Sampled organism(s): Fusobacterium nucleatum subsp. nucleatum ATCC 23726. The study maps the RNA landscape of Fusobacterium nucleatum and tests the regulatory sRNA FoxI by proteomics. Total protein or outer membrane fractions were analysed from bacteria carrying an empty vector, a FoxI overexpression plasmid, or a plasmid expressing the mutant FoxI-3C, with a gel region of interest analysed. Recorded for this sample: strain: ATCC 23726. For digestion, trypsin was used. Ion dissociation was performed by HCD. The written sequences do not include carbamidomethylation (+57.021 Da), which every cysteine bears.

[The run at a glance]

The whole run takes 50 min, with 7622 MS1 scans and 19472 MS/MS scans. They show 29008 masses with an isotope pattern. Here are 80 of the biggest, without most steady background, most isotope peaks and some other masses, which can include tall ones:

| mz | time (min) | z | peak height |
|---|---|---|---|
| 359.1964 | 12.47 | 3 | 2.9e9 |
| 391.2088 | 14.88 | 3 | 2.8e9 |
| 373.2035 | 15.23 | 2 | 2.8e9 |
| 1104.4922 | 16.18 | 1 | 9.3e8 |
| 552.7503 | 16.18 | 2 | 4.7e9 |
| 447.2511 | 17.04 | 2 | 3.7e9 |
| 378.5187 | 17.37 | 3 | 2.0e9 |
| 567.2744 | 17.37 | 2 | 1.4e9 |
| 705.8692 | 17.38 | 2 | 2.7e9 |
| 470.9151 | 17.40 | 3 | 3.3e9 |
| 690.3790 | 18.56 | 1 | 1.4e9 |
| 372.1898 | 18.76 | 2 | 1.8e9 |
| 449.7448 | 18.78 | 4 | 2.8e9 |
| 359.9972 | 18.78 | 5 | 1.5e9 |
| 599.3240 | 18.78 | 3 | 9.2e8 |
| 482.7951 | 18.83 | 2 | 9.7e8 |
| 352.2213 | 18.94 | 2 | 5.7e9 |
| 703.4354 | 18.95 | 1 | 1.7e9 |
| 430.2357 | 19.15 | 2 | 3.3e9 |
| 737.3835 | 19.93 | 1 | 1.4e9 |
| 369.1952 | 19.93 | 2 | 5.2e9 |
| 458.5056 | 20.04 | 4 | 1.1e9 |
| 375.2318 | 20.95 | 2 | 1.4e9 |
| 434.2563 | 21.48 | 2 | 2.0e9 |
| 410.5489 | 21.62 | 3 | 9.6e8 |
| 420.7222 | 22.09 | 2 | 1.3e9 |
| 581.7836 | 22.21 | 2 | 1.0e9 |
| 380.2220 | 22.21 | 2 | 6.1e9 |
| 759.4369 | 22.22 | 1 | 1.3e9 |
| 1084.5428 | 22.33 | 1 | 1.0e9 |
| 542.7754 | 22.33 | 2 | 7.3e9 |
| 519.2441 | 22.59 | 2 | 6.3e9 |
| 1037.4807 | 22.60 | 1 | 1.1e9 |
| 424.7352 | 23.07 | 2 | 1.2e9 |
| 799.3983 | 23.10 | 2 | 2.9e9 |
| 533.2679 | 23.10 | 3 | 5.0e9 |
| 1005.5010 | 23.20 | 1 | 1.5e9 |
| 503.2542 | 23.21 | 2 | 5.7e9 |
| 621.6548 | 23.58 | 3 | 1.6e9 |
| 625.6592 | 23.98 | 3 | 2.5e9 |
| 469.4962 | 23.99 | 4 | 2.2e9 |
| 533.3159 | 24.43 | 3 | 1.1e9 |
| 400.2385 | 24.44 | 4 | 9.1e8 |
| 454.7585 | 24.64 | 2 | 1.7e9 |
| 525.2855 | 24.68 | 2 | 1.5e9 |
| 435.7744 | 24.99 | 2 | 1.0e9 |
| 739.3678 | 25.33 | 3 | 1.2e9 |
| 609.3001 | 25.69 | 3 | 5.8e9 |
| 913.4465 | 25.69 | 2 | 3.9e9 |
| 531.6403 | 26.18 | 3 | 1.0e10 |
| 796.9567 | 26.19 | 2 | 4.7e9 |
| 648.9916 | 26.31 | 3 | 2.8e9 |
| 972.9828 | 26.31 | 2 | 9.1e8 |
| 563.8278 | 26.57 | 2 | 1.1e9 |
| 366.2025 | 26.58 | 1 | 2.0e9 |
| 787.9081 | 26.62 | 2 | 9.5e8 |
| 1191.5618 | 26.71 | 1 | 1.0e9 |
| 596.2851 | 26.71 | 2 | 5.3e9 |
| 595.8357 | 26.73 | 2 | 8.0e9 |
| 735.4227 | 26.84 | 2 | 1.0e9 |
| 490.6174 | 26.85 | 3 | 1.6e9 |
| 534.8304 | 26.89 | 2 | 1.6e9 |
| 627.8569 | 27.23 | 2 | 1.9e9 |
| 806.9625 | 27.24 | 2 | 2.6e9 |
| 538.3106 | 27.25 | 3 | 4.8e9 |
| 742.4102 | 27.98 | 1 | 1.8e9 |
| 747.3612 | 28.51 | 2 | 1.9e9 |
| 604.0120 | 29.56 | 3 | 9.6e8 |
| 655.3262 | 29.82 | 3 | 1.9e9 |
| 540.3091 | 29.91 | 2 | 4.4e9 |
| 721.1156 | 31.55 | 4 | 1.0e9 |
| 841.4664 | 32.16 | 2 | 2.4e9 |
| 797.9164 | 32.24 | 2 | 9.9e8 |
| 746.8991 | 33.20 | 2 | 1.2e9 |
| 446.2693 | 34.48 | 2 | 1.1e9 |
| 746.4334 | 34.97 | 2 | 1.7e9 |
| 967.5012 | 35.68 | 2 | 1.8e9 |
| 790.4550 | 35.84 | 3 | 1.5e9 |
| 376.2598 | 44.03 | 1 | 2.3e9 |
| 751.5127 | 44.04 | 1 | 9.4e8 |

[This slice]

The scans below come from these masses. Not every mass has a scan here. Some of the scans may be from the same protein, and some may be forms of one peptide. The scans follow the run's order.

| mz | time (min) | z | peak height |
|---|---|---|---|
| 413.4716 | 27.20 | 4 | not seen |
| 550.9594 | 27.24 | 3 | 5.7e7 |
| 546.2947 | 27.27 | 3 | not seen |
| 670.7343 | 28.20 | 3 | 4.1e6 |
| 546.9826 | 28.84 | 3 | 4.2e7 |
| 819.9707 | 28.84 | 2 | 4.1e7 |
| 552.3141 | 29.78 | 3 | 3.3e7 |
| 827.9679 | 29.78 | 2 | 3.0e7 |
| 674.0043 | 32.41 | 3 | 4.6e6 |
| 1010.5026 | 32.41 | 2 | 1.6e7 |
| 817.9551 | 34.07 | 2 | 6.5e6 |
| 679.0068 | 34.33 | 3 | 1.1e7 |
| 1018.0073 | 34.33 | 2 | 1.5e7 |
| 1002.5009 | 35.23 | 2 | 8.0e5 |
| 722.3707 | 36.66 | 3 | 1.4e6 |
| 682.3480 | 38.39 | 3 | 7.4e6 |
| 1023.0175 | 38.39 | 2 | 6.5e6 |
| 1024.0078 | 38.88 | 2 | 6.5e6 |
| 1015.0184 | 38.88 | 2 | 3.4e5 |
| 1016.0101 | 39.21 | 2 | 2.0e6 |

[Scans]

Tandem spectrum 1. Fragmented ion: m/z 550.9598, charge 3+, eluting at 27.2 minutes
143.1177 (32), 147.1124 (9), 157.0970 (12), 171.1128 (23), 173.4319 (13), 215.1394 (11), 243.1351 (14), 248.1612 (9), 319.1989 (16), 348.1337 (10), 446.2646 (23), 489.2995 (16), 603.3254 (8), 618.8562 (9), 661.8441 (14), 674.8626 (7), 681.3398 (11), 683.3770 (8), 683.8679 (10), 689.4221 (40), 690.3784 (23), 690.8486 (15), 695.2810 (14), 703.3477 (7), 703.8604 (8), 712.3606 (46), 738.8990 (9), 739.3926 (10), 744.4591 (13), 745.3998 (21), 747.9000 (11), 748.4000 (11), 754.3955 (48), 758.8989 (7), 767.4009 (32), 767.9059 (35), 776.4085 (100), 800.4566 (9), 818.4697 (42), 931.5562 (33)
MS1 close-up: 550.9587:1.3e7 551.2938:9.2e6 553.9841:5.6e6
Interpretation: VGEEIEIVGIKPTTK and a calcium ion in place of two protons (+37.947 Da), position not fixed by the fragments
Assignment confidence: highly likely, 90%
Peak annotations: 147.1124 -> y1, 248.1612 -> y2, 446.2646 -> y4, 744.4591 -> y7, 618.8562 -> y11(2+), 683.3770 -> y12(2+), 747.9000 -> y13(2+), 776.4085 -> y14(2+), 157.0970 -> b2, 674.8626 -> y12-17(2+), 738.8990 -> y13-18(2+), 739.3926 -> y13-17(2+), 767.4009 -> y14-18(2+), 767.9059 -> y14-17(2+), 748.4000 -> y13(2+)+i

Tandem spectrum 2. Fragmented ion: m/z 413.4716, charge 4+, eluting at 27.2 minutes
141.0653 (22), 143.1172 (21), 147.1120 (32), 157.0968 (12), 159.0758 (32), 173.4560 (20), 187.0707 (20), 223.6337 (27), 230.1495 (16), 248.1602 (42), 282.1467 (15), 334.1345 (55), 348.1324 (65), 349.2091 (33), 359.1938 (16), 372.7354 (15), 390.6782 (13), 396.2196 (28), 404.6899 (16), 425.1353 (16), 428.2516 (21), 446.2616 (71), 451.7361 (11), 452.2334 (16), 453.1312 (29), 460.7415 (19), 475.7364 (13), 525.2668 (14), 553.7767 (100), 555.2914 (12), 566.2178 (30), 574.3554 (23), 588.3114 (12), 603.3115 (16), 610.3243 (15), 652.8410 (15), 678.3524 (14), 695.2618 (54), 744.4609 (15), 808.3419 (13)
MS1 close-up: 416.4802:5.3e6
The same neutral mass and time as scan 1, whose b2, y2, y4 and y7 recur. So this is probably the same peptide, although on its own this scan gives no match.
Interpretation: no confident match

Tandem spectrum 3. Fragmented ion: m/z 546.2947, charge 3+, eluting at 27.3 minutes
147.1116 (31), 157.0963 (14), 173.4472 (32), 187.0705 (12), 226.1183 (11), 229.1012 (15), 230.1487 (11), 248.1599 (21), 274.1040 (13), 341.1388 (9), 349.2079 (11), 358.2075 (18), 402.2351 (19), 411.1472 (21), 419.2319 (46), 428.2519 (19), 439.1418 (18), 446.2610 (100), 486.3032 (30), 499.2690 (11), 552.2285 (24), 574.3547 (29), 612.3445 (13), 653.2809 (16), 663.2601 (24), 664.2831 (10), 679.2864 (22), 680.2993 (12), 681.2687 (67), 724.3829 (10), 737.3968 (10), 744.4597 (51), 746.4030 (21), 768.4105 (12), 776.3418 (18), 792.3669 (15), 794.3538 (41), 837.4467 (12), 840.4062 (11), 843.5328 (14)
Compared with scan 1, this peptide measures about 14.00 Da lighter. The peaks in common include that scan's b2, y1, y2, y4 and y7.
Interpretation: VGEEIEIVGIKPTTK, carrying an aluminium ion in place of three protons (+23.958 Da) at an undetermined site
Assignment confidence: highly likely, 90%
Peak annotations: 147.1116 -> y1, 248.1599 -> y2, 349.2079 -> y3, 446.2610 -> y4, 574.3547 -> y5, 744.4597 -> y7, 843.5328 -> y8, 157.0963 -> b2, 439.1418 -> b4, 552.2285 -> b5, 681.2687 -> b6, 794.3538 -> b7, 230.1487 -> y2-18, 428.2519 -> y4-18, 663.2601 -> b6-18, 776.3418 -> b7-18, 411.1472 -> a4, 187.0705 -> internal GE

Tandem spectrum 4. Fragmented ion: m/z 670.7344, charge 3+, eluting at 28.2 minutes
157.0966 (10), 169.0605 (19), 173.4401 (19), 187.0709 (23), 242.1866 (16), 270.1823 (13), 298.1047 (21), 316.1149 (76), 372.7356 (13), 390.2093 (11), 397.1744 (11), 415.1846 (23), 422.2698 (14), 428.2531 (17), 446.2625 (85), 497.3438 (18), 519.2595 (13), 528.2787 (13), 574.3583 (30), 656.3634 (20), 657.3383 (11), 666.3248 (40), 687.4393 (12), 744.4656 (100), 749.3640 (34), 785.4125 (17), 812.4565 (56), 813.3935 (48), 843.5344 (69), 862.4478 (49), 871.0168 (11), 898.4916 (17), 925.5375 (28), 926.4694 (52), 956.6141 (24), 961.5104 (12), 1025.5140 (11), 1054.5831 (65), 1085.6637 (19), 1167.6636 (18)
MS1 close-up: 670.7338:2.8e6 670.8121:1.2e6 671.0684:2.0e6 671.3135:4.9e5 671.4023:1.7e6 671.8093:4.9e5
Against scan 3, this peptide measures about 373.32 Da heavier. Shared peaks include that scan's y4, y5, y7 and y8. Moved by the same mass: scan 3's b4 to 812.4565 (b8 here), b5 to 925.5375 (b9 here), b6 to 1054.5831 (b10 here), b7 to 1167.6636 (b11 here).
Interpretation: GVIKVGEEIEIVGIKPTTK
Assignment confidence: almost certain, 99%
Peak annotations: 446.2625 -> y4, 574.3583 -> y5, 687.4393 -> y6, 744.4656 -> y7, 372.7356 -> y7(2+), 843.5344 -> y8, 422.2698 -> y8(2+), 956.6141 -> y9, 1085.6637 -> y10, 871.0168 -> y16(2+), 157.0966 -> b2, 270.1823 -> b3, 497.3438 -> b5, 812.4565 -> b8, 925.5375 -> b9, 1054.5831 -> b10, 1167.6636 -> b11, 428.2531 -> y4-18, 242.1866 -> a3, 169.0605 -> internal GE-18, 187.0709 -> internal GE, 298.1047 -> internal GEE-18, 316.1149 -> internal GEE, 415.1846 -> internal VGEE

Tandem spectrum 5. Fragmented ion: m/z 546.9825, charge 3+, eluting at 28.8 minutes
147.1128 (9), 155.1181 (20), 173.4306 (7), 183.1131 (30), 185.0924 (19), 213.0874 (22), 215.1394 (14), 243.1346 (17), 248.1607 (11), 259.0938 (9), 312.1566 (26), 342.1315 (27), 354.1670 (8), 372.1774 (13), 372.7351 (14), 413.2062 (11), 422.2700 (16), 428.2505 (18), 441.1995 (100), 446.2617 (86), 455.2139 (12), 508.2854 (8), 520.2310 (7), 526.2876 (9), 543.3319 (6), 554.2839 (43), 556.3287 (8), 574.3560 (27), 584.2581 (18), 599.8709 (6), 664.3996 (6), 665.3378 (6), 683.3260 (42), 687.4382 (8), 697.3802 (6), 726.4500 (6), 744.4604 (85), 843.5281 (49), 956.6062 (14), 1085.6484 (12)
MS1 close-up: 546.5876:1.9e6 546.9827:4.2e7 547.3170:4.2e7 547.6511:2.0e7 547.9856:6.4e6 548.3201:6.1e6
Against scan 3, this peptide measures about 2.06 Da heavier. Shared peaks include scan 3's y1, y2, y4, y5, y7 and y8. Moved by the same mass: scan 3's b4 to 441.1995, b5 to 554.2839, b6 to 683.3260.
Interpretation: [+26.0157]-VGEEIEIVGIKPTTK
Assignment confidence: highly likely, 90%
Peak annotations: 147.1128 -> y1, 248.1607 -> y2, 446.2617 -> y4, 574.3560 -> y5, 687.4382 -> y6, 744.4604 -> y7, 372.7351 -> y7(2+), 843.5281 -> y8, 422.2700 -> y8(2+), 956.6062 -> y9, 1085.6484 -> y10, 543.3319 -> y10(2+), 599.8709 -> y11(2+), 664.3996 -> y12(2+), 183.1131 -> b2, 312.1566 -> b3, 441.1995 -> b4, 554.2839 -> b5, 683.3260 -> b6, 428.2505 -> y4-18, 726.4500 -> y7-18, 155.1181 -> a2, 413.2062 -> a4, 526.2876 -> a5, 215.1394 -> internal EI-28, 243.1346 -> internal EI, 259.0938 -> internal EE, 354.1670 -> internal EEI-18, 372.1774 -> internal EEI

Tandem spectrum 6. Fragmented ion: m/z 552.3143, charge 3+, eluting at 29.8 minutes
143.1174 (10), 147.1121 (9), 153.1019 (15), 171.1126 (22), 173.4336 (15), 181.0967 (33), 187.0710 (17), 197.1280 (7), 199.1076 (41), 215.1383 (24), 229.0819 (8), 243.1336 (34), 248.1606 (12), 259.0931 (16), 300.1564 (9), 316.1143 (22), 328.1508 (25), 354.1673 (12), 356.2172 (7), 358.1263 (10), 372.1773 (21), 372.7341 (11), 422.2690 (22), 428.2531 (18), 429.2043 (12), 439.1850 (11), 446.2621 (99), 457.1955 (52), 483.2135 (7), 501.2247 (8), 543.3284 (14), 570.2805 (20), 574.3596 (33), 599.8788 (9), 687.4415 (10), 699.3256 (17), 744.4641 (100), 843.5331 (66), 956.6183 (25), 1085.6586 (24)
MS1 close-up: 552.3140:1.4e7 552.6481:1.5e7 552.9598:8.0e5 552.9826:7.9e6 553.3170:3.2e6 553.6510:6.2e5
Compared with scan 1, the neutral mass is about 4.06 Da heavier. The peaks in common include that scan's y1, y2, y4 and y7.
Interpretation: [+42.0106]-VGEEIEIVGIKPTTK
Assignment confidence: highly likely, 90%
Peak annotations: 147.1121 -> y1, 248.1606 -> y2, 446.2621 -> y4, 574.3596 -> y5, 687.4415 -> y6, 744.4641 -> y7, 372.7341 -> y7(2+), 843.5331 -> y8, 422.2690 -> y8(2+), 956.6183 -> y9, 1085.6586 -> y10, 543.3284 -> y10(2+), 599.8788 -> y11(2+), 199.1076 -> b2, 328.1508 -> b3, 457.1955 -> b4, 570.2805 -> b5, 699.3256 -> b6, 428.2531 -> y4-18, 181.0967 -> b2-18, 439.1850 -> b4-18, 171.1126 -> a2, 300.1564 -> a3, 187.0710 -> internal GE, 215.1383 -> internal EI-28, 243.1336 -> internal EI, 259.0931 -> internal EE, 316.1143 -> internal GEE, 354.1673 -> internal EEI-18, 356.2172 -> internal IEI, 372.1773 -> internal EEI

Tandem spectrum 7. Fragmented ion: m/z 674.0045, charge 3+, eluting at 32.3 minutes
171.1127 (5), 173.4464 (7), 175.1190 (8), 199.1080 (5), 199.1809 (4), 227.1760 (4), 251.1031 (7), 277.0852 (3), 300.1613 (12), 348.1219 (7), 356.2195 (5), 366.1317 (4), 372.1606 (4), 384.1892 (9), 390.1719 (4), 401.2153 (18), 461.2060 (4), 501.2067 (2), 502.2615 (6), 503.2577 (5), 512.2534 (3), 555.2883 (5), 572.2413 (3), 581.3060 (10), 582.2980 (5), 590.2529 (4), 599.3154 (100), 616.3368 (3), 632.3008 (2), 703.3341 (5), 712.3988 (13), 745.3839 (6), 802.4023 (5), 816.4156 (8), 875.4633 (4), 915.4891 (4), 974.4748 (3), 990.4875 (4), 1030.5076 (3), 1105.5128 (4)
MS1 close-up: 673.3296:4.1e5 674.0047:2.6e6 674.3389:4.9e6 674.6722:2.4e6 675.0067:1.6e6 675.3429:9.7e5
Interpretation: ILELM[+15.9949]EAVDN[+0.9840]YIPTPER
Assignment confidence: almost certain, 99%
Peak annotations: 175.1190 -> y1, 401.2153 -> y3, 502.2615 -> y4, 599.3154 -> y5, 300.1613 -> y5(2+), 712.3988 -> y6, 875.4633 -> y7, 990.4875 -> y8, 1105.5128 -> y9, 227.1760 -> b2, 356.2195 -> b3, 616.3368 -> b5, 745.3839 -> b6, 816.4156 -> b7, 915.4891 -> b8, 1030.5076 -> b9, 384.1892 -> y3-17, 581.3060 -> y5-18, 199.1809 -> a2, 171.1127 -> internal AV, 199.1080 -> internal PT, 277.0852 -> internal M[+15.9949]E, 348.1219 -> internal M[+15.9949]EA, 372.1606 -> internal ELM[+15.9949]-18, 390.1719 -> internal ELM[+15.9949], 461.2060 -> internal LM[+15.9949]EA, 503.2577 -> internal LELM[+15.9949]

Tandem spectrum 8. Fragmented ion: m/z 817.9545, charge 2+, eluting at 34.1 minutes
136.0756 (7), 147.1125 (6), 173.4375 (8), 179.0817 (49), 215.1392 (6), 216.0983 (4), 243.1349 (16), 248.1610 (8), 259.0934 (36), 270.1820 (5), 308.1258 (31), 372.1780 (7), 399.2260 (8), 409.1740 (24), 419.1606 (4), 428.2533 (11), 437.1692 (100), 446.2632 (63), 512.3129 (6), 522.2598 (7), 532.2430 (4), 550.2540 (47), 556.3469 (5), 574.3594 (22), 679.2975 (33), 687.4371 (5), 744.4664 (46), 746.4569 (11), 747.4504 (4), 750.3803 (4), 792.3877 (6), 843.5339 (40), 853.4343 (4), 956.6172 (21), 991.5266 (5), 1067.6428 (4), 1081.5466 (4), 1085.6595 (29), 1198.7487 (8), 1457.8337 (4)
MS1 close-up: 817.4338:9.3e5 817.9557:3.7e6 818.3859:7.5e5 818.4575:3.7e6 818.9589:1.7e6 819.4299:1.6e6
Against scan 3, this peptide measures about 1.97 Da lighter. Recurring here: that scan's y1, y2, y4, y5, y7 and y8. Moved by the same mass: that scan's b4 to 437.1692, b5 to 550.2540, b6 to 679.2975, b7 to 792.3877.
Interpretation: VGEEIEIVGIKPTTK, carrying a sodium ion in place of a proton (+21.982 Da) at an undetermined site
Assignment confidence: highly likely, 90%
Peak annotations: 147.1125 -> y1, 248.1610 -> y2, 446.2632 -> y4, 574.3594 -> y5, 687.4371 -> y6, 744.4664 -> y7, 843.5339 -> y8, 956.6172 -> y9, 1085.6595 -> y10, 1198.7487 -> y11, 308.1258 -> b3, 437.1692 -> b4, 550.2540 -> b5, 679.2975 -> b6, 792.3877 -> b7, 428.2533 -> y4-18, 556.3469 -> y5-18, 1067.6428 -> y10-18, 419.1606 -> b4-18, 532.2430 -> b5-18, 409.1740 -> a4, 522.2598 -> a5, 215.1392 -> internal EI-28, 243.1349 -> internal EI, 270.1820 -> internal IVG, 372.1780 -> internal EIE, 399.2260 -> internal EIVG

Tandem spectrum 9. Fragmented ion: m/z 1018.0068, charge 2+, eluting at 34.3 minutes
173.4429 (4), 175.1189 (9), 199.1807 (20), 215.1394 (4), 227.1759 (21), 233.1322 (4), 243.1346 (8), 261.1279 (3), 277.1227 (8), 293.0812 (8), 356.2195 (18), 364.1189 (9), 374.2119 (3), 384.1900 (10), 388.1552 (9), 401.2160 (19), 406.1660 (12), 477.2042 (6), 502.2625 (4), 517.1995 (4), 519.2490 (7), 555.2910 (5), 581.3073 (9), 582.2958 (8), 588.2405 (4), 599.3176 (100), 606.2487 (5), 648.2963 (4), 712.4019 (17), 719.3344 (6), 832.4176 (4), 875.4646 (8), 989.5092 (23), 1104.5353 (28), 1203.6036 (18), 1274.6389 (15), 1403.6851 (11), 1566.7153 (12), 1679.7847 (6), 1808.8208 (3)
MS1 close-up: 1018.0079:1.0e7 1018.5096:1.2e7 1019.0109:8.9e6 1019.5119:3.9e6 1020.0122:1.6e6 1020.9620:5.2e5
Relative to scan 7, the neutral mass is about 15.01 Da heavier. The peaks in common include scan 7's b2, b3, y1, y3, y4, y5, y6 and y7.
Interpretation: ILELM[+31.9898]EAVDNYIPTPER
Assignment confidence: highly likely, 90%
Peak annotations: 175.1189 -> y1, 401.2160 -> y3, 502.2625 -> y4, 599.3176 -> y5, 712.4019 -> y6, 875.4646 -> y7, 989.5092 -> y8, 1104.5353 -> y9, 1203.6036 -> y10, 1274.6389 -> y11, 1403.6851 -> y12, 1566.7153 -> y13, 1679.7847 -> y14, 227.1759 -> b2, 356.2195 -> b3, 832.4176 -> b7, 384.1900 -> y3-17, 581.3073 -> y5-18, 582.2958 -> y5-17, 199.1807 -> a2, 215.1394 -> internal LE-28, 243.1346 -> internal LE, 277.1227 -> internal LM[+31.9898], 293.0812 -> internal M[+31.9898]E, 364.1189 -> internal M[+31.9898]EA, 388.1552 -> internal ELM[+31.9898]-18, 406.1660 -> internal ELM[+31.9898], 477.2042 -> internal LM[+31.9898]EA, 519.2490 -> internal LELM[+31.9898]

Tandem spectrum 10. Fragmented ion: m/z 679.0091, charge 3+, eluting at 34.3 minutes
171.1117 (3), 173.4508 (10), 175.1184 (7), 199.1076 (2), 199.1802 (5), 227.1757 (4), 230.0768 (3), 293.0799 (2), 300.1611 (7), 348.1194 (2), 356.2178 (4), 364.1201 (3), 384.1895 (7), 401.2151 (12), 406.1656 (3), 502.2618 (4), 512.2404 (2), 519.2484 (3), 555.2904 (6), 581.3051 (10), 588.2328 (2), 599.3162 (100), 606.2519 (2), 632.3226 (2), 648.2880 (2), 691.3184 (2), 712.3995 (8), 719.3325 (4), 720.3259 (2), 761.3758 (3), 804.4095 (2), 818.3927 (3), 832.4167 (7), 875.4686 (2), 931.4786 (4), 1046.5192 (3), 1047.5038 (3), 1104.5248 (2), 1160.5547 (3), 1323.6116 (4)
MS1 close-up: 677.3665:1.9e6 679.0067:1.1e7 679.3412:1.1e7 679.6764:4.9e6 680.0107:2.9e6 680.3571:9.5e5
Same neutral mass as scan 9, in a different charge state and at about the same time. Recurring here: that scan's b7, y1, y3, y4, y5, y6, y7 and y9.
Interpretation: ILELM[+31.9898]EAVDNYIPTPER
Assignment confidence: highly likely, 85%
Alternative assignments: anything else - less likely, 15%
Peak annotations: 175.1184 -> y1, 401.2151 -> y3, 502.2618 -> y4, 599.3162 -> y5, 300.1611 -> y5(2+), 712.3995 -> y6, 875.4686 -> y7, 1104.5248 -> y9, 227.1757 -> b2, 356.2178 -> b3, 632.3226 -> b5, 761.3758 -> b6, 832.4167 -> b7, 931.4786 -> b8, 1046.5192 -> b9, 1160.5547 -> b10, 1323.6116 -> b11, 384.1895 -> y3-17, 581.3051 -> y5-18, 199.1802 -> a2, 171.1117 -> internal AV, 199.1076 -> internal PT, 230.0768 -> internal DN, 293.0799 -> internal M[+31.9898]E, 364.1201 -> internal M[+31.9898]EA, 406.1656 -> internal ELM[+31.9898], 519.2484 -> internal LELM[+31.9898]

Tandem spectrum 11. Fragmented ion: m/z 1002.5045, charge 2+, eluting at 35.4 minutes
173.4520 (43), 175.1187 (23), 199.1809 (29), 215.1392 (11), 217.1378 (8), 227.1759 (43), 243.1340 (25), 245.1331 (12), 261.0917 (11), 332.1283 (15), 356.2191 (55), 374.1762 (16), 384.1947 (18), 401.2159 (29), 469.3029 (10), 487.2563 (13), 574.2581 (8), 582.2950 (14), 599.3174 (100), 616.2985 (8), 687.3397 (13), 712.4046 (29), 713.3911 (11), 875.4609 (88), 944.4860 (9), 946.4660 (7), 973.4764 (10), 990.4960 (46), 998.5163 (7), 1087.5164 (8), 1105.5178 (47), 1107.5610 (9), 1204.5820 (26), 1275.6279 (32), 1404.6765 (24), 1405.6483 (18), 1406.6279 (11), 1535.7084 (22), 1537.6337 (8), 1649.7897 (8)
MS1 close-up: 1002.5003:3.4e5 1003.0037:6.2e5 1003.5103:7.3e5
Compared with scan 7, the neutral mass is about 16.00 Da lighter. Shared peaks include scan 7's b3, y1, y3, y5, y6, y7, y8 and y9.
Interpretation: ILELMEAVDN[+0.9840]YIPTPER
Assignment confidence: almost certain, 99%
Peak annotations: 175.1187 -> y1, 401.2159 -> y3, 599.3174 -> y5, 712.4046 -> y6, 875.4609 -> y7, 990.4960 -> y8, 1105.5178 -> y9, 1204.5820 -> y10, 1275.6279 -> y11, 1404.6765 -> y12, 1535.7084 -> y13, 227.1759 -> b2, 356.2191 -> b3, 469.3029 -> b4, 384.1947 -> y3-17, 582.2950 -> y5-17, 973.4764 -> y8-17, 1087.5164 -> y9-18, 199.1809 -> a2, 215.1392 -> internal LE-28, 217.1378 -> internal LM-28, 243.1340 -> internal LE, 245.1331 -> internal LM, 261.0917 -> internal ME, 332.1283 -> internal MEA, 374.1762 -> internal ELM, 487.2563 -> internal LELM

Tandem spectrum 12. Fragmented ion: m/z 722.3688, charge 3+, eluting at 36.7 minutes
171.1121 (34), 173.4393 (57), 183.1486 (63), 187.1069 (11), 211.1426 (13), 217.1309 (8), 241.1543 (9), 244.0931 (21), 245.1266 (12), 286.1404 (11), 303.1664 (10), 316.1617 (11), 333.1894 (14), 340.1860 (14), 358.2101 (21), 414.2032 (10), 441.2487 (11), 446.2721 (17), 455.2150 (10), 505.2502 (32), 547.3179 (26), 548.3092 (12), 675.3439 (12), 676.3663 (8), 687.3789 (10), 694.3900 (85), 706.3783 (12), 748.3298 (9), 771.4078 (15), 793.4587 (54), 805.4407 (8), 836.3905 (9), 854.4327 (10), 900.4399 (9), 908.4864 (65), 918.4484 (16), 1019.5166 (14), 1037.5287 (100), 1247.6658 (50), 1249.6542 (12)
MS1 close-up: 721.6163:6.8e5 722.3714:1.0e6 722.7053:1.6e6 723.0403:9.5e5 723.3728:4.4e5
Interpretation: AVDQPFLM[+15.9949]PIEDVFTITGR
Assignment confidence: almost certain, 99%
Peak annotations: 333.1894 -> y3, 446.2721 -> y4, 547.3179 -> y5, 694.3900 -> y6, 793.4587 -> y7, 908.4864 -> y8, 1037.5287 -> y9, 1247.6658 -> y11, 171.1121 -> b2, 286.1404 -> b3, 414.2032 -> b4, 771.4078 -> b7, 918.4484 -> b8, 316.1617 -> y3-17, 1019.5166 -> y9-18, 900.4399 -> b8-18, 183.1486 -> internal PI-28, 211.1426 -> internal PI, 244.0931 -> internal DQ, 245.1266 -> internal PF, 340.1860 -> internal PIE, 455.2150 -> internal PIED, 505.2502 -> internal PFLM[+15.9949]

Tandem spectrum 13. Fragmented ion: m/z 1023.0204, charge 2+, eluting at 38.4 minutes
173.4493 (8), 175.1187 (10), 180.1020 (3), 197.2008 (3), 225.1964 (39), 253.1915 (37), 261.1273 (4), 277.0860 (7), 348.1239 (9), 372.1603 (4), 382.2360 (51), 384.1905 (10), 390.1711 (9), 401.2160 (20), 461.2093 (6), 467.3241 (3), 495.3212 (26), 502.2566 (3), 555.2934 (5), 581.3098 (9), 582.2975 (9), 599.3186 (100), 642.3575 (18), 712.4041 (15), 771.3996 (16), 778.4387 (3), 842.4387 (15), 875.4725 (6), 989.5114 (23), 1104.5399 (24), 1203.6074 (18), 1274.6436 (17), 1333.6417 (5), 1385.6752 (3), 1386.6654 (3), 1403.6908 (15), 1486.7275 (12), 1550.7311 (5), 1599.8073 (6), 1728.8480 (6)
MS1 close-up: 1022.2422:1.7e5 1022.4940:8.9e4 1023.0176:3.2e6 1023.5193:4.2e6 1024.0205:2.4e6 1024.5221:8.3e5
Relative to scan 7, the neutral mass is about 25.03 Da heavier. Recurring here: that scan's y1, y3, y5, y6 and y7.
Interpretation: [+26.0157]-ILELM[+15.9949]EAVDNYIPTPER
Assignment confidence: highly likely, 90%
Peak annotations: 175.1187 -> y1, 401.2160 -> y3, 599.3186 -> y5, 712.4041 -> y6, 875.4725 -> y7, 989.5114 -> y8, 1104.5399 -> y9, 1203.6074 -> y10, 1274.6436 -> y11, 1403.6908 -> y12, 1550.7311 -> y13, 253.1915 -> b2, 382.2360 -> b3, 495.3212 -> b4, 642.3575 -> b5, 771.3996 -> b6, 842.4387 -> b7, 1333.6417 -> b11, 384.1905 -> y3-17, 581.3098 -> y5-18, 582.2975 -> y5-17, 1385.6752 -> y12-18, 1386.6654 -> y12-17, 1486.7275 -> y13-64, 1599.8073 -> y14-64, 1728.8480 -> y15-64, 778.4387 -> b7-64, 225.1964 -> a2, 467.3241 -> a4, 261.1273 -> internal LM[+15.9949], 277.0860 -> internal M[+15.9949]E, 348.1239 -> internal M[+15.9949]EA, 372.1603 -> internal ELM[+15.9949]-18, 390.1711 -> internal ELM[+15.9949], 461.2093 -> internal LM[+15.9949]EA

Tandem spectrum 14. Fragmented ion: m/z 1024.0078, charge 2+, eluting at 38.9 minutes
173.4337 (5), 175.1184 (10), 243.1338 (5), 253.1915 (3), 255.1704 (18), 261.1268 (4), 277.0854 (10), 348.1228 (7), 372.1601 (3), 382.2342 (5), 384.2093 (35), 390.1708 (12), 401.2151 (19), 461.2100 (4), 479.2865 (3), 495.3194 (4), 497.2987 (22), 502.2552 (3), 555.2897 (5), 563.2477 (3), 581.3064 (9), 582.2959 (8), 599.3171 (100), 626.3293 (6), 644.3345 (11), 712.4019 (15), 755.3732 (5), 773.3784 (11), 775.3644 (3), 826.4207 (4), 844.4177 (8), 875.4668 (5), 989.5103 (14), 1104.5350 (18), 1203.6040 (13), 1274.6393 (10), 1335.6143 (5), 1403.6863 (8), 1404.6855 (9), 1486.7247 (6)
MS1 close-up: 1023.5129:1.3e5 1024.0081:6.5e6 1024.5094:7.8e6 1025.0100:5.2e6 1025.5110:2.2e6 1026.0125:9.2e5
Relative to scan 13, the neutral mass is about 1.97 Da heavier. The peaks in common include that scan's y5, y6, y7, y8, y9, y10, y11 and y12. Moved by the same mass: scan 13's b2 to 255.1704, b3 to 384.2093, b4 to 497.2987, b5 to 644.3345, b6 to 773.3784.
Interpretation: [+27.9949]-ILELM[+15.9949]EAVDNYIPTPER
Assignment confidence: highly likely, 85%
Alternative assignments: anything else - less likely, 15%
Peak annotations: 175.1184 -> y1, 401.2151 -> y3, 599.3171 -> y5, 712.4019 -> y6, 875.4668 -> y7, 989.5103 -> y8, 1104.5350 -> y9, 1203.6040 -> y10, 1274.6393 -> y11, 1403.6863 -> y12, 255.1704 -> b2, 384.2093 -> b3, 497.2987 -> b4, 644.3345 -> b5, 773.3784 -> b6, 844.4177 -> b7, 1335.6143 -> b11, 581.3064 -> y5-18, 582.2959 -> y5-17, 1486.7247 -> y13-64, 479.2865 -> b4-18, 626.3293 -> b5-18, 755.3732 -> b6-18, 243.1338 -> internal LE, 261.1268 -> internal LM[+15.9949], 277.0854 -> internal M[+15.9949]E, 348.1228 -> internal M[+15.9949]EA, 372.1601 -> internal ELM[+15.9949]-18, 390.1708 -> internal ELM[+15.9949], 461.2100 -> internal LM[+15.9949]EA, 1404.6855 -> y12+i

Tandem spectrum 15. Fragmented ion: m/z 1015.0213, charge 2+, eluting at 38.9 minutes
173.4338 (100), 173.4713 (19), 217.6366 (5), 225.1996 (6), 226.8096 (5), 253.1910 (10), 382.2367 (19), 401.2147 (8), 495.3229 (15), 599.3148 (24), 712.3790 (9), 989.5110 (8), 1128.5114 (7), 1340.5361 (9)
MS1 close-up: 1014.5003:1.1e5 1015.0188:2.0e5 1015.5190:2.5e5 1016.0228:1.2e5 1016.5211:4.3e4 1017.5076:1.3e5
Interpretation: [+26.0157]-ILELMEAVDNYIPTPER
Assignment confidence: about even, 40%
Alternative assignments: anything else - about even, 60%
Peak annotations: 401.2147 -> y3, 599.3148 -> y5, 989.5110 -> y8, 253.1910 -> b2, 382.2367 -> b3, 495.3229 -> b4, 225.1996 -> a2

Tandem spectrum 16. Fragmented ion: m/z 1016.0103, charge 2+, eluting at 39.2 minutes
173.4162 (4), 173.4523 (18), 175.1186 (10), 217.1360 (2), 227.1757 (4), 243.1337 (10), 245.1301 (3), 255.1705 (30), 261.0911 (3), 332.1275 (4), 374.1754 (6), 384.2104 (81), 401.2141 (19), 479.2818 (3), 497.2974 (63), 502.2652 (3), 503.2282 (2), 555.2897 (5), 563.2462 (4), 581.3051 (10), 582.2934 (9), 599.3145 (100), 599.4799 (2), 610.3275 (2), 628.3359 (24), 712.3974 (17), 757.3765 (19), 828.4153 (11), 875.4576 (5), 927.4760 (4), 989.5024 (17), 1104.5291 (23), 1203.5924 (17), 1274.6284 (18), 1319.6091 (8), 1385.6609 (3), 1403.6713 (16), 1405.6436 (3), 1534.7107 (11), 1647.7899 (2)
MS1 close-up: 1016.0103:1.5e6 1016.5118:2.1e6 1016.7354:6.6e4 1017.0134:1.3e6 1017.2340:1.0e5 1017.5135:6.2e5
Compared with scan 14, the neutral mass is about 16.00 Da lighter. Recurring here: that scan's y5, y6, y7, y8, y9, y10, y11 and y12. Shifted by that mass: that scan's b5 to 628.3359, b6 to 757.3765, b7 to 828.4153, b11 to 1319.6091.
Interpretation: [+27.9949]-ILELMEAVDNYIPTPER
Assignment confidence: highly likely, 90%
Peak annotations: 175.1186 -> y1, 401.2141 -> y3, 502.2652 -> y4, 599.3145 -> y5, 712.3974 -> y6, 875.4576 -> y7, 989.5024 -> y8, 1104.5291 -> y9, 1203.5924 -> y10, 1274.6284 -> y11, 1403.6713 -> y12, 1534.7107 -> y13, 1647.7899 -> y14, 255.1705 -> b2, 384.2104 -> b3, 497.2974 -> b4, 628.3359 -> b5, 757.3765 -> b6, 828.4153 -> b7, 927.4760 -> b8, 1319.6091 -> b11, 581.3051 -> y5-18, 582.2934 -> y5-17, 1385.6609 -> y12-18, 479.2818 -> b4-18, 610.3275 -> b5-18, 227.1757 -> a2, 217.1360 -> internal LM-28, 243.1337 -> internal LE, 245.1301 -> internal LM, 261.0911 -> internal ME, 332.1275 -> internal MEA, 374.1754 -> internal ELM

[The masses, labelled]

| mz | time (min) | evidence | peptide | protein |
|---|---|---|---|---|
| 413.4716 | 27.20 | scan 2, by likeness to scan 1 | VGEEIEIVGIKPTTK + a calcium ion in place of two protons (+37.947 Da) (site open) | tuf |
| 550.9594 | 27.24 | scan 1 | VGEEIEIVGIKPTTK with a calcium ion in place of two protons (+37.947 Da) (unlocalised) | tuf |
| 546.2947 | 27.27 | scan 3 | VGEEIEIVGIKPTTK and an aluminium ion in place of three protons (+23.958 Da), position not fixed by the fragments | tuf |
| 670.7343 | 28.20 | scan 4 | GVIKVGEEIEIVGIKPTTK | tuf |
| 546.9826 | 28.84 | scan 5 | [+26.0157]-VGEEIEIVGIKPTTK | tuf |
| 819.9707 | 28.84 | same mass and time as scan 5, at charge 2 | [+26.0157]-VGEEIEIVGIKPTTK | tuf |
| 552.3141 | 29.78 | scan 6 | [+42.0106]-VGEEIEIVGIKPTTK | tuf |
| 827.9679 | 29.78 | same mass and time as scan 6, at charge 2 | [+42.0106]-VGEEIEIVGIKPTTK | tuf |
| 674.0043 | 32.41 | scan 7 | ILELM[+15.9949]EAVDN[+0.9840]YIPTPER | tuf |
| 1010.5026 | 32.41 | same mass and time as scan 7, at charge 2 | ILELM[+15.9949]EAVDN[+0.9840]YIPTPER | tuf |
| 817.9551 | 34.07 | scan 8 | VGEEIEIVGIKPTTK with a sodium ion in place of a proton (+21.982 Da); the site is not settled | tuf |
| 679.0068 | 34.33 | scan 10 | ILELM[+31.9898]EAVDNYIPTPER | tuf |
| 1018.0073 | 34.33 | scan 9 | ILELM[+31.9898]EAVDNYIPTPER | tuf |
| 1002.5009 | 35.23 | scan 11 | ILELMEAVDN[+0.9840]YIPTPER | tuf |
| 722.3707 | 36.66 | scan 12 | AVDQPFLM[+15.9949]PIEDVFTITGR | tuf |
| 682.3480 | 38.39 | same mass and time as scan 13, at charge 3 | [+26.0157]-ILELM[+15.9949]EAVDNYIPTPER | tuf |
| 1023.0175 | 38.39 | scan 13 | [+26.0157]-ILELM[+15.9949]EAVDNYIPTPER | tuf |
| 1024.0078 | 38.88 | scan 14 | [+27.9949]-ILELM[+15.9949]EAVDNYIPTPER | tuf |
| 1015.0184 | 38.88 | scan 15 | [+26.0157]-ILELMEAVDNYIPTPER (only a guess) | tuf, if the peptide is right |
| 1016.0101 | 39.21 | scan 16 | [+27.9949]-ILELMEAVDNYIPTPER | tuf |

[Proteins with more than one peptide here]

- Scans 1, 3, 4, 5, 6, 7, 8, 9, 10, 11, 12, 13, 14 and 16: 4 peptides of Elongation factor Tu (tuf, Q8R603). These scans cover residues 189-224 and 235-253 of its 394 residues. Scan 15 may belong here too.